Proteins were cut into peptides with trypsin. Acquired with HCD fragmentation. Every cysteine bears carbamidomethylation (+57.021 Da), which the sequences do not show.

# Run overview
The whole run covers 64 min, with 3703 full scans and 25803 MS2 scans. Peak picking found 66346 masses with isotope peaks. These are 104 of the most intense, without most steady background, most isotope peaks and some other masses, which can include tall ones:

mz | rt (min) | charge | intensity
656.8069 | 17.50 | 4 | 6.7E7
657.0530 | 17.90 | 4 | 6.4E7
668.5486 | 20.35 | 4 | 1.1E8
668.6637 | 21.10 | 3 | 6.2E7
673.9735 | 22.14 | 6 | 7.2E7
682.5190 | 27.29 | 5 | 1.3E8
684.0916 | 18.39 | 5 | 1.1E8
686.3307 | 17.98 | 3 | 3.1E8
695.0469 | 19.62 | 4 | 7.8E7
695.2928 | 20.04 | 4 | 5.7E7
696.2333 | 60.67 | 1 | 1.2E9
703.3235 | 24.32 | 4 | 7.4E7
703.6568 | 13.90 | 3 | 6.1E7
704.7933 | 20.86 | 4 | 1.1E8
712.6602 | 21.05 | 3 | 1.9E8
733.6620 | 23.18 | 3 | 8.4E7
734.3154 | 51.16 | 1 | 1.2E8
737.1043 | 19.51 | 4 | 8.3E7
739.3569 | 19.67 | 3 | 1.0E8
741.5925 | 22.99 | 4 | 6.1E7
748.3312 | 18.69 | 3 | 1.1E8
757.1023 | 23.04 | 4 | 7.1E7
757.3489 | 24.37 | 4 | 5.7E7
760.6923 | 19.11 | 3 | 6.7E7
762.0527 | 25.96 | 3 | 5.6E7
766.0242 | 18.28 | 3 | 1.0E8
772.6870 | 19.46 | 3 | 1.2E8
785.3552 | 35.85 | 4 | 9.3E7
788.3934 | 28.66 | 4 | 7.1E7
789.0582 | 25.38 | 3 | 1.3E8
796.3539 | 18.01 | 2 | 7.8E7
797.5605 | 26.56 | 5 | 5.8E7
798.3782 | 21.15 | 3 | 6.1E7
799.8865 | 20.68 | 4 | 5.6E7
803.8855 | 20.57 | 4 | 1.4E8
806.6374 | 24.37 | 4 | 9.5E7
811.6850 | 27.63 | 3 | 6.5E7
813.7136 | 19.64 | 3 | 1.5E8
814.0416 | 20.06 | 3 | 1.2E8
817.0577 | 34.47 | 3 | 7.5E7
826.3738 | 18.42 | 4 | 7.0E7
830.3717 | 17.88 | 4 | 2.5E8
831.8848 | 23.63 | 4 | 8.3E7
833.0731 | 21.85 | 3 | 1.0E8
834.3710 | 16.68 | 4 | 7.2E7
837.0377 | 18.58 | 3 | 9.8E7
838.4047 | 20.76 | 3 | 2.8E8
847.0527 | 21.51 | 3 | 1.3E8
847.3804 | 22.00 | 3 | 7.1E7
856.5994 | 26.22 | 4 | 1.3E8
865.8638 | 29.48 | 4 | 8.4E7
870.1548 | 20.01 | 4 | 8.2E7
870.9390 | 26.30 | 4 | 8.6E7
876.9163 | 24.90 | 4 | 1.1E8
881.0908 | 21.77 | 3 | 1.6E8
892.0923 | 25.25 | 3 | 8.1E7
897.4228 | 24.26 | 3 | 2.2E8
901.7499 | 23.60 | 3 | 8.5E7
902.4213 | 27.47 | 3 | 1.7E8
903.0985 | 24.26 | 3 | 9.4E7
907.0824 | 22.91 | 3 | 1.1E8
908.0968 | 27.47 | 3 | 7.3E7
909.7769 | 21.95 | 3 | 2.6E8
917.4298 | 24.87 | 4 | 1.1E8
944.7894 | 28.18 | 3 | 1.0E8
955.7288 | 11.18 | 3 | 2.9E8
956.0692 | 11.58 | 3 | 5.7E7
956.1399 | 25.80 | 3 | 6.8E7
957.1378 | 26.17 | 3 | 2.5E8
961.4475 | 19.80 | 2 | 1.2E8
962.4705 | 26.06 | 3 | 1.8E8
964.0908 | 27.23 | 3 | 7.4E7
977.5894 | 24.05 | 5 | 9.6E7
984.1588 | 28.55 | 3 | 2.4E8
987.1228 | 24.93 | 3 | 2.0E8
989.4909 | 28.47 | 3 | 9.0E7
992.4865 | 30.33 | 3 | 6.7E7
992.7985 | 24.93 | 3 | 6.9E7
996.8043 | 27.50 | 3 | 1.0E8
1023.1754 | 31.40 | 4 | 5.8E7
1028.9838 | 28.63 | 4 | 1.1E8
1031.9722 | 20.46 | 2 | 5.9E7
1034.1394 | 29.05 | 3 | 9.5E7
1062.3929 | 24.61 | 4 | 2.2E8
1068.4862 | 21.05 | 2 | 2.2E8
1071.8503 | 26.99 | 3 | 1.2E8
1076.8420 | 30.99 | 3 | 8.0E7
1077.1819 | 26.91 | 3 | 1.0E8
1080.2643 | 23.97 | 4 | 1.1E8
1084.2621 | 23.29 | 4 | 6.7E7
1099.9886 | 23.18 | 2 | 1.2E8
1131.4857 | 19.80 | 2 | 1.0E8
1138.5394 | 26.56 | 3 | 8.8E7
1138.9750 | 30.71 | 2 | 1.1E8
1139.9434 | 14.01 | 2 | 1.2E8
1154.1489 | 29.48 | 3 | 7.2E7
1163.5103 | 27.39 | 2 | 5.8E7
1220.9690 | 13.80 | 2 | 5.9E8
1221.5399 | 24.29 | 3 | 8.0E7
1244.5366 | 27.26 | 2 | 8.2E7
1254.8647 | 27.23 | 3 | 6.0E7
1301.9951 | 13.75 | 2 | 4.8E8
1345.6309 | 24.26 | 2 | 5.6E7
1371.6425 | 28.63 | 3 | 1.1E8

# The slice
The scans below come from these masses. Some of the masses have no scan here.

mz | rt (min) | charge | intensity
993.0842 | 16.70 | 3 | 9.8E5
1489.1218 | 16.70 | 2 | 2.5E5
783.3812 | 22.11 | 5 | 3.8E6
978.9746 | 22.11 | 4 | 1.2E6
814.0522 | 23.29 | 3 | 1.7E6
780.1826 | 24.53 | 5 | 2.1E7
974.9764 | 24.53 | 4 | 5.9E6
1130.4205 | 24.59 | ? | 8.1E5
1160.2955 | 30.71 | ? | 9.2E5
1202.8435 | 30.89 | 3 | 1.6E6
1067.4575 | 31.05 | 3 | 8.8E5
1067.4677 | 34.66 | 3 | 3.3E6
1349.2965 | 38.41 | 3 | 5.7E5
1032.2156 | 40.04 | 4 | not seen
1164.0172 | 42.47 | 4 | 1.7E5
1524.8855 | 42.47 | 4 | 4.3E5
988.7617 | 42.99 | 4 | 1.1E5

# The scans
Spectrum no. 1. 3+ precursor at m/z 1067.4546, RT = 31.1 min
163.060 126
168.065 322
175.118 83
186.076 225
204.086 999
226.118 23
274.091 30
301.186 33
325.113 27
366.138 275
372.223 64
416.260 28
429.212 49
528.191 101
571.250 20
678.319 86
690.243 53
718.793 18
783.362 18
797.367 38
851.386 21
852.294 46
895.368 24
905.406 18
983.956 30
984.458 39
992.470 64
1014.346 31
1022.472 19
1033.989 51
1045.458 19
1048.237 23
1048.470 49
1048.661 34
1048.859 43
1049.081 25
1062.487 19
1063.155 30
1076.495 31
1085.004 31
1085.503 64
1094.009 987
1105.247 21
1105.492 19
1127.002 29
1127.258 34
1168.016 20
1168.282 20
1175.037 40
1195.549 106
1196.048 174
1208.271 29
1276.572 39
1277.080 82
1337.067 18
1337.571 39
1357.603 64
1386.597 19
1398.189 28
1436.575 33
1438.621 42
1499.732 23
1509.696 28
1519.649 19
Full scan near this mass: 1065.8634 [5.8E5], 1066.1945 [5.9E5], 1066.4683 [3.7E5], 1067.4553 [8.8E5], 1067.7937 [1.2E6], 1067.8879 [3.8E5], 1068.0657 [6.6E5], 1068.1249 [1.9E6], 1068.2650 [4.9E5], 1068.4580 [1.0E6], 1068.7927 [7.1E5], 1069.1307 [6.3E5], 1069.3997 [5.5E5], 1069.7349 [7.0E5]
Leading candidate: RGTFTDCALAN[+1216.4229]MTEQIR [90%]
Interpreted peaks: 204.086 -> oxonium HexNAc; 1094.009 -> Y1++; 168.065 -> oxonium HexNAc-2H2O; 366.138 -> oxonium HexHexNAc; 186.076 -> oxonium HexNAc-H2O; 1196.048 -> Y2++ isotope; 1195.549 -> Y2++; 528.191 -> oxonium Hex2HexNAc; 678.319 -> b6+; 175.118 -> y1+; 1277.080 -> Y3++ isotope; 992.470 -> Y0++; 1357.603 -> Y4++; 1438.621 -> Y5++; 1276.572 -> Y3++; 797.367 -> Y2+++; 416.260 -> y3+; 851.386 -> Y3+++; 1022.472 -> b9+; 905.406 -> b16++

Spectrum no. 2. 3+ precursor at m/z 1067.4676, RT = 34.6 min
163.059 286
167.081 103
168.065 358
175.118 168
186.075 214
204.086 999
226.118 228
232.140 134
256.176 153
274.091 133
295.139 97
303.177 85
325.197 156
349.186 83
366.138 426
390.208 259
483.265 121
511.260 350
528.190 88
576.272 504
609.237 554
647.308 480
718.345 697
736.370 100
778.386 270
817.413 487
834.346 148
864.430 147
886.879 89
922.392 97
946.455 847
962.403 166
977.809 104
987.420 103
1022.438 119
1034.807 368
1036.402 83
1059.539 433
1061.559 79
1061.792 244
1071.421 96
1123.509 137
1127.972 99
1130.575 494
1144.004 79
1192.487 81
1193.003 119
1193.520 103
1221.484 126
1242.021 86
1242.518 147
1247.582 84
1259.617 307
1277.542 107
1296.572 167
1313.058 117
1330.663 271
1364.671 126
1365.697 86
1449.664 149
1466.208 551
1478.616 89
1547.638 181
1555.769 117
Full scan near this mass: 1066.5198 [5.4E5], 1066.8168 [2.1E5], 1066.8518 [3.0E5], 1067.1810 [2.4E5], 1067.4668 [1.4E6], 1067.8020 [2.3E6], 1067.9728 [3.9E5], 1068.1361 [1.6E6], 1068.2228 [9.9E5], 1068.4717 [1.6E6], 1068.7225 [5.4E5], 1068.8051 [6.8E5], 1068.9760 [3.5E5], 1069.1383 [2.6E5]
Leading candidate: RVS[+79.9663]GEPQQSGDGSLS[+79.9663]PQAEAIEVAAGESAGR [70%] / RVS[+79.9663]GEPQQSGDGS[+79.9663]LSPQAEAIEVAAGESAGR [30%]
The site of the modification is ambiguous.
Interpreted peaks under the best match: 946.455 -> y10+; 718.345 -> y8+; 609.237 -> b5+; 576.272 -> y6+; 1130.575 -> y12+; 817.413 -> y9+; 647.308 -> y7+; 1059.539 -> y11+; 1034.807 -> precursor-H3PO4+++; 511.260 -> b5-H3PO4+; 1259.617 -> y13+; 1330.663 -> y14+; 778.386 -> y16++; 390.208 -> y4+; 1061.792 -> precursor-NH3+++; 226.118 -> internal PQ; 1547.638 -> b15-H3PO4+; 175.118 -> y1+; 1296.572 -> y26++; 962.403 -> b8+; 325.197 -> b3-H3PO4+; 256.176 -> b2+; 834.346 -> b7+; 864.430 -> b8-H3PO4+; 1242.518 -> b23++ isotope; 1123.509 -> b11-H3PO4+; 232.140 -> y2+; 1221.484 -> b11+; 1022.438 -> b20-H3PO4++; 1313.058 -> b25++; 1555.769 -> y16+; 1277.542 -> b24++; 736.370 -> b7-H3PO4+; 1127.972 -> b21++; 922.392 -> b18-H3PO4++; 1071.421 -> b20++; 886.879 -> b17-H3PO4++; 1478.616 -> b14+; 1242.021 -> b23++; 303.177 -> y3+; 1247.582 -> y26-H3PO4++; 1192.487 -> b22++

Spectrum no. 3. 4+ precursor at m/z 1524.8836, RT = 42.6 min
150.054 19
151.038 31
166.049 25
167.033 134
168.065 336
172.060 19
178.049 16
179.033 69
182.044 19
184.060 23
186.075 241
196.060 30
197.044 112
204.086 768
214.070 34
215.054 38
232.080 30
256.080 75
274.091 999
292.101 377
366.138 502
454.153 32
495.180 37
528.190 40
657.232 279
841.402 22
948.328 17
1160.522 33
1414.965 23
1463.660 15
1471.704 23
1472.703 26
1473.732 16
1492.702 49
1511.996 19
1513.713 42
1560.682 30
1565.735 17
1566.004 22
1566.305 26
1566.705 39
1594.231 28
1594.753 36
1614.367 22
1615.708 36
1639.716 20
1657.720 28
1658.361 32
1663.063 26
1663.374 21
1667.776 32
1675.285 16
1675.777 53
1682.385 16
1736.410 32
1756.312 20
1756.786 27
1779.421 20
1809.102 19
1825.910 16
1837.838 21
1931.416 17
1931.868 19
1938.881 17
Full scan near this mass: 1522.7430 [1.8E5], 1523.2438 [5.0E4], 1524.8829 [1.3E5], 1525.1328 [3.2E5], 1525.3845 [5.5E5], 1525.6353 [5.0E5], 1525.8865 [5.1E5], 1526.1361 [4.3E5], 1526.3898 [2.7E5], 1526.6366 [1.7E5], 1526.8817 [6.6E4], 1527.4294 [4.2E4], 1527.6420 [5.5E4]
Leading candidate: no peptide assigned

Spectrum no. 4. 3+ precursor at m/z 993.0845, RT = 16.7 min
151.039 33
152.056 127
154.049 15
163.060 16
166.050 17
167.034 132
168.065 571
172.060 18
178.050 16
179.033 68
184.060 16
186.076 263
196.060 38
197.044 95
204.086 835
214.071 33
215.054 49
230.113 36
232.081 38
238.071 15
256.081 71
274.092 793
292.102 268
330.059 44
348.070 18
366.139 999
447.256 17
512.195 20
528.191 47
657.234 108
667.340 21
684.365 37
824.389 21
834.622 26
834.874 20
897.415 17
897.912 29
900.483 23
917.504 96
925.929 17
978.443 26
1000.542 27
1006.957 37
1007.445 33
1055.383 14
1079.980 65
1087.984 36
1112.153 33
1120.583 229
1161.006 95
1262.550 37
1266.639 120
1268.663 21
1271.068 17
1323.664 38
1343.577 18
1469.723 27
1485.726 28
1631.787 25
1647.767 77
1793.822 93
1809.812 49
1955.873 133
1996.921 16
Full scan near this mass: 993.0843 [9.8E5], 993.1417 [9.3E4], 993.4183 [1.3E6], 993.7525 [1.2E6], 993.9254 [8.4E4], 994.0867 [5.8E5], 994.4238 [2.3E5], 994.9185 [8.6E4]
Leading candidate: TQIQN[+2059.7349]VSK [90%]
Interpreted peaks: 366.139 -> oxonium HexHexNAc; 204.086 -> oxonium HexNAc; 274.092 -> oxonium NeuAc-H2O; 168.065 -> oxonium HexNAc-2H2O; 292.102 -> oxonium NeuAc; 186.076 -> oxonium HexNAc-H2O; 1120.583 -> Y1+; 1266.639 -> Y1+Fuc+; 657.234 -> oxonium HexHexNAcNeuAc; 917.504 -> Y0+; 1647.767 -> Y4+; 1809.812 -> Y5+; 528.191 -> oxonium Hex2HexNAc; 1323.664 -> Y2+; 684.365 -> b6+; 230.113 -> b2+; 1485.726 -> Y3+; 1469.723 -> Y2+Fuc+; 824.389 -> Y4++; 667.340 -> b6-NH3+; 512.195 -> oxonium HexHexNAcFuc; 447.256 -> y4+

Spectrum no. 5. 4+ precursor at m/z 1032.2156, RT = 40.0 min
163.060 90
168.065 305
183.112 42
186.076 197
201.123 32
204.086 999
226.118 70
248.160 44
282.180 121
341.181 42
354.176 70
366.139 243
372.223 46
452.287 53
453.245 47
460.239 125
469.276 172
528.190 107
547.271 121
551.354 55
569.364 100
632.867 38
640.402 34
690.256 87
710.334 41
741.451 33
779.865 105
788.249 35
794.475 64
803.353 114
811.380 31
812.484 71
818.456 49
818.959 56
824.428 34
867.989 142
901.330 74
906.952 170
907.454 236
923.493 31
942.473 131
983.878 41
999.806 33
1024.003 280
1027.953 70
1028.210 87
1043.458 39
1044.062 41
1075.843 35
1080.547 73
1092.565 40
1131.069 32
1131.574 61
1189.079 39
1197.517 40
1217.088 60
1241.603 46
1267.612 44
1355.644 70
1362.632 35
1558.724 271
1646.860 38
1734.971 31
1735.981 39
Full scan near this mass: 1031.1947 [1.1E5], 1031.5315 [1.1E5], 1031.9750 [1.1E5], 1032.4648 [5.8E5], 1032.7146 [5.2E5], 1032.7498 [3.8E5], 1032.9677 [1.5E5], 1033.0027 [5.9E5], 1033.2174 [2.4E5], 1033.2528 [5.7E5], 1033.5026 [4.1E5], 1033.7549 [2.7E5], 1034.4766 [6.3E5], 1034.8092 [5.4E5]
Leading candidate: AY[+79.9663]SQEEITQGFEETGDTLYAPYSTHFQLQNQPPQK [50%] / AYS[+79.9663]QEEITQGFEETGDTLYAPYSTHFQLQNQPPQK [35%]
The site of the modification is ambiguous.
Interpreted peaks under the best match: 1024.003 -> y17++; 907.454 -> y15++ isotope; 469.276 -> y4+; 906.952 -> y15++; 942.473 -> y16++; 1028.210 -> precursor-NH3++++ isotope; 901.330 -> b7+; 1080.547 -> y18++; 1027.953 -> precursor-NH3++++; 1131.574 -> y19++ isotope; 1217.088 -> y21++; 372.223 -> y3+; 1267.612 -> y22++; 1075.843 -> y28+++; 788.249 -> b6+; 1131.069 -> y19++

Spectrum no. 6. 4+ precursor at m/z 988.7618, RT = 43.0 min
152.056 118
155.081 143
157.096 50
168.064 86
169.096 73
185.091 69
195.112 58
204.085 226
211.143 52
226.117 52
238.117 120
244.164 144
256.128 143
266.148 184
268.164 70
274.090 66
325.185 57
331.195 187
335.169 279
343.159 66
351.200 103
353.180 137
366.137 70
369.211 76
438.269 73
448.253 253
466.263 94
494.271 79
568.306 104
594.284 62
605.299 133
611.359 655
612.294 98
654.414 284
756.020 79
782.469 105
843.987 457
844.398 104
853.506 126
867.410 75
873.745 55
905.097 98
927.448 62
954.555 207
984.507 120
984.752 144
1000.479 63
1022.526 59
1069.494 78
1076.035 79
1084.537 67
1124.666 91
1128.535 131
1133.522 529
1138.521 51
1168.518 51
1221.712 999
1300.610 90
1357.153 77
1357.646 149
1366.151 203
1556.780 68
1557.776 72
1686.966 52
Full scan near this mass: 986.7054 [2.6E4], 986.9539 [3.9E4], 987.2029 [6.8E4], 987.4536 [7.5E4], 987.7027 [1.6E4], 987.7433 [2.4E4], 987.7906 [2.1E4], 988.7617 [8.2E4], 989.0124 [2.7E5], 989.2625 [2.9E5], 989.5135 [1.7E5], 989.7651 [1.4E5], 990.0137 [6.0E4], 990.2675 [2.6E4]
Leading candidate: SPASSS[+79.9663]LPAFLPTTHSPPGPQQPPASLPGLTAQPLLSPK [50%] / SPASSSLPAFLPTTHS[+79.9663]PPGPQQPPASLPGLTAQPLLSPK [15%] / SPASS[+79.9663]SLPAFLPTTHSPPGPQQPPASLPGLTAQPLLSPK [15%]
The site of the modification is ambiguous.
Interpreted peaks under the best match: 1221.712 -> y12+; 611.359 -> y12++; 1133.522 -> b22++; 843.987 -> y17++; 654.414 -> y6+; 954.555 -> y9+; 1366.151 -> b27++; 331.195 -> y3+; 266.148 -> internal PPA; 1357.646 -> b27-NH3++; 244.164 -> y2+; 984.752 -> precursor-NH3++++ isotope; 155.081 -> internal PG; 256.128 -> b3+; 353.180 -> internal PPAS; 605.299 -> internal PPGPQQ; 853.506 -> y8+; 984.507 -> precursor-NH3++++; 238.117 -> b3-H2O+; 782.469 -> y7+; 568.306 -> internal PGLTAQ; 612.294 -> b7-H3PO4+; 466.263 -> internal PPASL; 1124.666 -> y11+; 1300.610 -> b26-H2O++; 1069.494 -> b21++; 1357.153 -> b27-H2O++; 369.211 -> internal PASL; 169.096 -> internal PA; 268.164 -> internal LPG; 185.091 -> b2+; 1084.537 -> b22-H3PO4++; 343.159 -> b4+; 927.448 -> b10-H3PO4+; 195.112 -> internal PP; 211.143 -> internal LP; 1686.966 -> y17+; 226.117 -> internal PQ; 1138.521 -> b11+; 157.096 -> a2+

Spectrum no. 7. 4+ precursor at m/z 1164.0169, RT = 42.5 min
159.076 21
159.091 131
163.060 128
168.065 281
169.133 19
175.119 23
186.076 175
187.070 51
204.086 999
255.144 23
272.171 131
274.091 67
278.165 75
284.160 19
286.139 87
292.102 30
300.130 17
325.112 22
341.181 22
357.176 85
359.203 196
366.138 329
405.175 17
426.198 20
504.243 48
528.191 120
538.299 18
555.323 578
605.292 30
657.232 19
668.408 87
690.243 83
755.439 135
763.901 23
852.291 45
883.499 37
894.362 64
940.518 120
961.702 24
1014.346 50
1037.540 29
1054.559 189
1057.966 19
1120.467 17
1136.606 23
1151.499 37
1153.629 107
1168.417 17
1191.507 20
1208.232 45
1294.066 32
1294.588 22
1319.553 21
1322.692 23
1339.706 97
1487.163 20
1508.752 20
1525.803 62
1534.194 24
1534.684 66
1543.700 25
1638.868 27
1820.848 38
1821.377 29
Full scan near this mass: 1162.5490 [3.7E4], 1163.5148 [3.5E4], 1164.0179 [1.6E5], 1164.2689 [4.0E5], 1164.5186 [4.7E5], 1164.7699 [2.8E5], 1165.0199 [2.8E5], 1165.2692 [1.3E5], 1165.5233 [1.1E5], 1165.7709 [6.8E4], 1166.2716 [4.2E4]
Leading candidate: no confident match

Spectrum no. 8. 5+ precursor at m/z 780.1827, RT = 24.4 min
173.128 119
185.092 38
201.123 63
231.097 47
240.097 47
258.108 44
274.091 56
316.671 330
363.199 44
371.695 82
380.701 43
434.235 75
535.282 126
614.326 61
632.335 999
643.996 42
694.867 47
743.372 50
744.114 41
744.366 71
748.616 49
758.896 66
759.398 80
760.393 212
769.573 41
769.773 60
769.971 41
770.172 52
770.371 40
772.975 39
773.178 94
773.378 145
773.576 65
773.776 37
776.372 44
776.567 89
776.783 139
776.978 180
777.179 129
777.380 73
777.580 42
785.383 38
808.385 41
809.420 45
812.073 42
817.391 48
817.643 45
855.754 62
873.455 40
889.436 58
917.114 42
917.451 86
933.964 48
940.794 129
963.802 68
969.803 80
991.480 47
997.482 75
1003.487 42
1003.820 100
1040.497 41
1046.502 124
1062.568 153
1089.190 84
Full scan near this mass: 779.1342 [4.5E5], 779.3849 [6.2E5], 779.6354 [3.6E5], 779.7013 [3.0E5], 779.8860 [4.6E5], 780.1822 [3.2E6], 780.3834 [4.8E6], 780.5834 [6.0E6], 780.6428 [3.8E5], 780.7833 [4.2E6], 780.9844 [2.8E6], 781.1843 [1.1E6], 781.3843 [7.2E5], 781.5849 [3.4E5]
Leading candidate: TVATTRPTPHPTGAQTQTTFTTHMPSASTEQPTATSR [99%]
Interpreted peaks: 632.335 -> y6+; 316.671 -> y6++; 760.393 -> y7+; 776.978 -> precursor-NH3^5 isotope; 1062.568 -> b10+; 776.783 -> precursor-NH3^5; 940.794 -> b27+++; 777.179 -> precursor-NH3^5 2nd isotope; 535.282 -> y5+; 1046.502 -> b30+++; 173.128 -> a2+; 1003.820 -> b29+++ isotope; 917.451 -> b26+++ isotope; 1089.190 -> b31+++; 371.695 -> y7-H2O++; 759.398 -> b15++ isotope; 969.803 -> b28+++; 434.235 -> y4+; 777.380 -> precursor-NH3^5 3rd isotope; 758.896 -> b15++; 201.123 -> b2+; 855.754 -> b24+++; 614.326 -> y6-H2O+; 889.436 -> y8+; 743.372 -> y7-NH3+; 231.097 -> internal TE; 240.097 -> internal EQ-H2O; 694.867 -> b14++; 809.420 -> b16++; 258.108 -> internal EQ; 363.199 -> y3+; 380.701 -> y7++; 917.114 -> b26+++; 812.073 -> b23+++; 1003.487 -> b29+++; 873.455 -> b17++; 185.092 -> internal PS

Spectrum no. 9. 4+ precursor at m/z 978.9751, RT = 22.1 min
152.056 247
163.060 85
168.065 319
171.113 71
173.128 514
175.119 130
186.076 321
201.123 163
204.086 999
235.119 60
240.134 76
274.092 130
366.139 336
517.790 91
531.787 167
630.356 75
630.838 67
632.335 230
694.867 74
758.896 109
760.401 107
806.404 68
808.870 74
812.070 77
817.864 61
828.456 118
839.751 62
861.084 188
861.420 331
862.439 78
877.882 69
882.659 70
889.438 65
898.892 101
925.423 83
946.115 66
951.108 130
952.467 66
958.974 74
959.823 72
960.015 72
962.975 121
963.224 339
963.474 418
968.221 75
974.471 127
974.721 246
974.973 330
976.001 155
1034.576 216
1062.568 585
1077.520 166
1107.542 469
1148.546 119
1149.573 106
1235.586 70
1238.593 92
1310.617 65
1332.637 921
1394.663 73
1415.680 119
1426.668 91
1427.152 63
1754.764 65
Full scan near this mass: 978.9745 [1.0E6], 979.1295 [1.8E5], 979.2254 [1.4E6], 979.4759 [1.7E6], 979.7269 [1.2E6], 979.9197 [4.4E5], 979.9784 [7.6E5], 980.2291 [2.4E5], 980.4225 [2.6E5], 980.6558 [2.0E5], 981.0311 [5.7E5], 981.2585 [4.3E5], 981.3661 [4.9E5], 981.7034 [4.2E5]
Relative to scan 8, the neutral mass is about 15.99 Da heavier. Shared peaks include that scan's b2+, b10+, b14++, b15++, b23+++, y6+, y7+ and y8+. Moved by the same mass, divided by the ion's charge: that scan's b24+++ to 861.084.
Leading candidate: TVATTRPTPHPTGAQTQTTFTTHM[+15.9949]PSASTEQPTATSR [90%]
Interpreted peaks: 1332.637 -> y13+; 1062.568 -> b10+; 173.128 -> a2+; 963.474 -> precursor-CH4SO++++ 2nd isotope; 963.224 -> precursor-CH4SO++++ isotope; 861.420 -> b24+++ isotope; 974.973 -> precursor-NH3++++ isotope; 974.721 -> precursor-NH3++++; 632.335 -> y6+; 1034.576 -> a10+; 861.084 -> b24+++; 531.787 -> b10++; 1077.520 -> y10+; 201.123 -> b2+; 951.108 -> y27+++; 175.119 -> y1+; 974.471 -> precursor-H2O++++; 962.975 -> precursor-CH4SO++++; 1415.680 -> y14-CH4SO+; 1148.546 -> y11+; 828.456 -> b8+; 758.896 -> b15++; 760.401 -> y7+; 812.070 -> b23+++; 630.356 -> b6+; 694.867 -> b14++; 808.870 -> y15++; 171.113 -> internal VA; 1235.586 -> y12+; 630.838 -> b12++; 889.438 -> y8+; 235.119 -> internal PH

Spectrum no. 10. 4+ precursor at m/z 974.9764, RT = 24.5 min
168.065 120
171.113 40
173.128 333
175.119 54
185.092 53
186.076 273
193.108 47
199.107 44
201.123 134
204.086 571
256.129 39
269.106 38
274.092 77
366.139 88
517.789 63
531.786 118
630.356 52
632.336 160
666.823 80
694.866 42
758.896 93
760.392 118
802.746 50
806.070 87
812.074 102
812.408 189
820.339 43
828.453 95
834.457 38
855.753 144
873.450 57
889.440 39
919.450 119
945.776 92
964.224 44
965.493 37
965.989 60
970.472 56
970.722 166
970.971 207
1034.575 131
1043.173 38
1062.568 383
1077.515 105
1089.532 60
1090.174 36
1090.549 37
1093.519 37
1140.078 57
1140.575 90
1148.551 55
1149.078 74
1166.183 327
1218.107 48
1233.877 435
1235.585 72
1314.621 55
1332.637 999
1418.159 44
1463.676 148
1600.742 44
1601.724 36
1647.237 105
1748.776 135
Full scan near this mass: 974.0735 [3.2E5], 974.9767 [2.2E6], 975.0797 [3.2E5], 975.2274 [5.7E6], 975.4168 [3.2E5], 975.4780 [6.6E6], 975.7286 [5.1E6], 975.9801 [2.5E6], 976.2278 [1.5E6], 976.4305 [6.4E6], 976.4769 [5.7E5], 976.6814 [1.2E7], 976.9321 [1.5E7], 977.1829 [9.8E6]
Same neutral mass as scan 8, at another charge and at about the same time. The peaks in common include that scan's b14++, b15++, b17++, b23+++, b24+++, y6+, y7+ and y8+.
Leading candidate: TVATTRPTPHPTGAQTQTTFTTHMPSASTEQPTATSR [90%]
Interpreted peaks: 1332.637 -> y13+; 1062.568 -> b10+; 173.128 -> a2+; 970.971 -> precursor-NH3++++ isotope; 812.408 -> b23+++ isotope; 970.722 -> precursor-NH3++++; 632.336 -> y6+; 1463.676 -> y14+; 855.753 -> b24+++; 201.123 -> b2+; 1034.575 -> a10+; 760.392 -> y7+; 531.786 -> b10++; 1077.515 -> y10+; 812.074 -> b23+++; 828.453 -> b8+; 758.896 -> b15++; 945.776 -> y27+++; 1140.575 -> b22-NH3++; 666.823 -> y13++; 1149.078 -> b22++; 1235.585 -> y12+; 965.989 -> b19-NH3++; 1140.078 -> b22-H2O++; 873.450 -> b17++; 970.472 -> precursor-H2O++++; 1148.551 -> y11+; 1314.621 -> y13-H2O+; 175.119 -> y1+; 185.092 -> internal PS; 630.356 -> b6+; 1418.159 -> y27++; 1600.742 -> y15+; 199.107 -> internal PT; 694.866 -> b14++; 171.113 -> internal VA; 889.440 -> y8+; 256.129 -> internal PTG; 269.106 -> internal HM; 965.493 -> b19-H2O++

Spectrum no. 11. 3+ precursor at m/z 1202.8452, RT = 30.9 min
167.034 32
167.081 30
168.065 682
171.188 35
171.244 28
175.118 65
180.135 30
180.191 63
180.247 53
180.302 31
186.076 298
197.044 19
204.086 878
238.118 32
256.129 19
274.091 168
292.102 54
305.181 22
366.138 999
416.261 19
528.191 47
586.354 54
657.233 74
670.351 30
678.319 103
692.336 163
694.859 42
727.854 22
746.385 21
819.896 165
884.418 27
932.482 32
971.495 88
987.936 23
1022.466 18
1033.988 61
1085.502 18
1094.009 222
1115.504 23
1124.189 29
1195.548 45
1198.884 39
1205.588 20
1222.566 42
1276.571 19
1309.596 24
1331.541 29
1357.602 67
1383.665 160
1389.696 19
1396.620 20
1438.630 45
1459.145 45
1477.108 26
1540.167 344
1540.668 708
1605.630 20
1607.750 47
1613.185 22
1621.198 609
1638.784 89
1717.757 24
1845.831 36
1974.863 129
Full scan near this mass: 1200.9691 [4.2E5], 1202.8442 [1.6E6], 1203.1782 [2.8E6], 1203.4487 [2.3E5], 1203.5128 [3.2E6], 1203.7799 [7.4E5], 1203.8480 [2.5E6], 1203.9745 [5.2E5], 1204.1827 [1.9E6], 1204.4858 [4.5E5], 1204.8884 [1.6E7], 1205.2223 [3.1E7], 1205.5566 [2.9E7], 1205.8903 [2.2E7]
Leading candidate: RGTFTDCALANMTEQIR carrying about 1623 Da of N-glycan of unsettled composition [90%]
Interpreted peaks: 366.138 -> oxonium HexHexNAc; 204.086 -> oxonium HexNAc; 168.065 -> oxonium HexNAc-2H2O; 186.076 -> oxonium HexNAc-H2O; 1094.009 -> Y1++; 678.319 -> b6+; 1357.602 -> Y4++; 175.118 -> y1+; 528.191 -> oxonium Hex2HexNAc; 1195.548 -> Y2++; 1438.630 -> Y5++; 416.261 -> y3+; 1276.571 -> Y3++; 1022.466 -> b9+

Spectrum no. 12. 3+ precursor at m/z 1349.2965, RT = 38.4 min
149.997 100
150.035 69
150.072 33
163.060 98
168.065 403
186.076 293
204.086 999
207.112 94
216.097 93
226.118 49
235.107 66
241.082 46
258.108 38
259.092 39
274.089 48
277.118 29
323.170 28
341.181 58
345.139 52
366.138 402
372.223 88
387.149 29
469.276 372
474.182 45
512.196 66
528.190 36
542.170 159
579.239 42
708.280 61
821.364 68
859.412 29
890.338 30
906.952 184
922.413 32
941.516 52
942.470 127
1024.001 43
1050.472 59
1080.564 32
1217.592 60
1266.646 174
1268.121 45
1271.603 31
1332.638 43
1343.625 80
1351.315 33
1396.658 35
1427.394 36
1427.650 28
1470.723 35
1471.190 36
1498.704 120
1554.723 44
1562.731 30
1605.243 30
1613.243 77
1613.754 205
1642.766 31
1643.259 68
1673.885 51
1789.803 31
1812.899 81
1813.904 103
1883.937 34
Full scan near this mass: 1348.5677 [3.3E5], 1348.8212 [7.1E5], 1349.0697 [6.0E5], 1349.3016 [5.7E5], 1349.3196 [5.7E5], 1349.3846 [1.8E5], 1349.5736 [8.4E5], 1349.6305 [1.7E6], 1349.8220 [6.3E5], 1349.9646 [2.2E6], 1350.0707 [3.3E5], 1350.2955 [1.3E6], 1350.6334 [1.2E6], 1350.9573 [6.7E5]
Leading candidate: AYSQEEITQGFEETGDTLYAPYSTHFQLQNQPPQK [90%]
Interpreted peaks: 469.276 -> y4+; 1613.754 -> y28++ isotope; 906.952 -> y15++; 942.470 -> y16++; 1498.704 -> y26++; 1813.904 -> y15+ isotope; 207.112 -> a2+; 372.223 -> y3+; 1812.899 -> y15+; 1343.625 -> precursor-NH3+++; 1613.243 -> y28++; 821.364 -> b7+; 235.107 -> b2+; 708.280 -> b6+; 1050.472 -> b9+; 345.139 -> internal SQE; 474.182 -> internal SQEE; 1024.001 -> y17++; 579.239 -> b5+; 1396.658 -> y24++; 1883.937 -> y16+; 922.413 -> b8+; 1562.731 -> y27++; 387.149 -> internal QEE; 323.170 -> internal QPP

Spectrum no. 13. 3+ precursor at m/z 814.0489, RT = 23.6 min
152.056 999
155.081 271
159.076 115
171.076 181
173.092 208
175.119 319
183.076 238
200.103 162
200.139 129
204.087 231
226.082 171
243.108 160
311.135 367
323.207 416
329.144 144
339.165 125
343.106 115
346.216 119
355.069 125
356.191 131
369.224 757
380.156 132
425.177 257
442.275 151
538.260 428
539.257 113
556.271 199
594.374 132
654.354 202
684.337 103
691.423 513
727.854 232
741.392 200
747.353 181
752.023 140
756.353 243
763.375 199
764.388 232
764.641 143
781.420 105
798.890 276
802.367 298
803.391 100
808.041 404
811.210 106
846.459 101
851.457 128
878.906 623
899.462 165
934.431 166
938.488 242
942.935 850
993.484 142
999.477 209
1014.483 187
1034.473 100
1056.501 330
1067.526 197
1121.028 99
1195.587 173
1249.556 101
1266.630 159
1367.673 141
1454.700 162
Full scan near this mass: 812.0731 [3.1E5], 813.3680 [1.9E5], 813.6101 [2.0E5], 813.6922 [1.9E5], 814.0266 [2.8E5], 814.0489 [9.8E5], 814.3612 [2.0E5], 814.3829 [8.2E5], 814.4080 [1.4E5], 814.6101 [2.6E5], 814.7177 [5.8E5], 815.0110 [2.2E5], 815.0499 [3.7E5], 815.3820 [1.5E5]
Leading candidate: EAQNLQCAASTAQESCPPKPPR [99%]
Interpreted peaks: 942.935 -> y17++; 369.224 -> y3+; 878.906 -> y16++; 691.423 -> y6+; 538.260 -> b5-H2O+; 323.207 -> internal PPK; 808.041 -> precursor-H2O+++; 311.135 -> b3-H2O+; 1056.501 -> y19++; 175.119 -> y1+; 798.890 -> y15++; 425.177 -> b4-H2O+; 938.488 -> y8+; 183.076 -> b2-H2O+; 727.854 -> y13++; 999.477 -> y18++; 173.092 -> a2+; 556.271 -> b5+; 763.375 -> y14++; 1067.526 -> y9+; 747.353 -> y20+++; 1195.587 -> y10+; 934.431 -> y17-NH3++; 1454.700 -> y13+; 200.103 -> internal AQ; 243.108 -> internal QN; 1266.630 -> y11+; 329.144 -> b3+; 1367.673 -> y12+; 594.374 -> y5+; 356.191 -> internal QNL; 851.457 -> y7+; 346.216 -> y6++; 159.076 -> internal AS; 684.337 -> b6+

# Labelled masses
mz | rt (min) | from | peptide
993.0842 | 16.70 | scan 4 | TQIQN[+2059.7349]VSK
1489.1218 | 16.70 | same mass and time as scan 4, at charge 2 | TQIQN[+2059.7349]VSK
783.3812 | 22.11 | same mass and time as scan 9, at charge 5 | TVATTRPTPHPTGAQTQTTFTTHM[+15.9949]PSASTEQPTATSR
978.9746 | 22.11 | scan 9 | TVATTRPTPHPTGAQTQTTFTTHM[+15.9949]PSASTEQPTATSR
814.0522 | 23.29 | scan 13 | EAQNLQCAASTAQESCPPKPPR
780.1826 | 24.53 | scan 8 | TVATTRPTPHPTGAQTQTTFTTHMPSASTEQPTATSR
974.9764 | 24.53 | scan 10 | TVATTRPTPHPTGAQTQTTFTTHMPSASTEQPTATSR
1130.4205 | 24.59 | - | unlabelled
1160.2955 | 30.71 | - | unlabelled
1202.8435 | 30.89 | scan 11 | RGTFTDCALANMTEQIR, glycosylated (about 1623 Da of glycan, composition uncertain)
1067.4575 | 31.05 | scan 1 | RGTFTDCALAN[+1216.4229]MTEQIR
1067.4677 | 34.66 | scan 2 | RVS[+79.9663]GEPQQSGDGSLS[+79.9663]PQAEAIEVAAGESAGR (site uncertain)
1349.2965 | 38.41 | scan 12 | AYSQEEITQGFEETGDTLYAPYSTHFQLQNQPPQK
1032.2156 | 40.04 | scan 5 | AY[+79.9663]SQEEITQGFEETGDTLYAPYSTHFQLQNQPPQK (site uncertain)
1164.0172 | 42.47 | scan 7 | unlabelled
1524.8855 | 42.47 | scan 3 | unlabelled
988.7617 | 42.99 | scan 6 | SPASSS[+79.9663]LPAFLPTTHSPPGPQQPPASLPGLTAQPLLSPK (uncertain)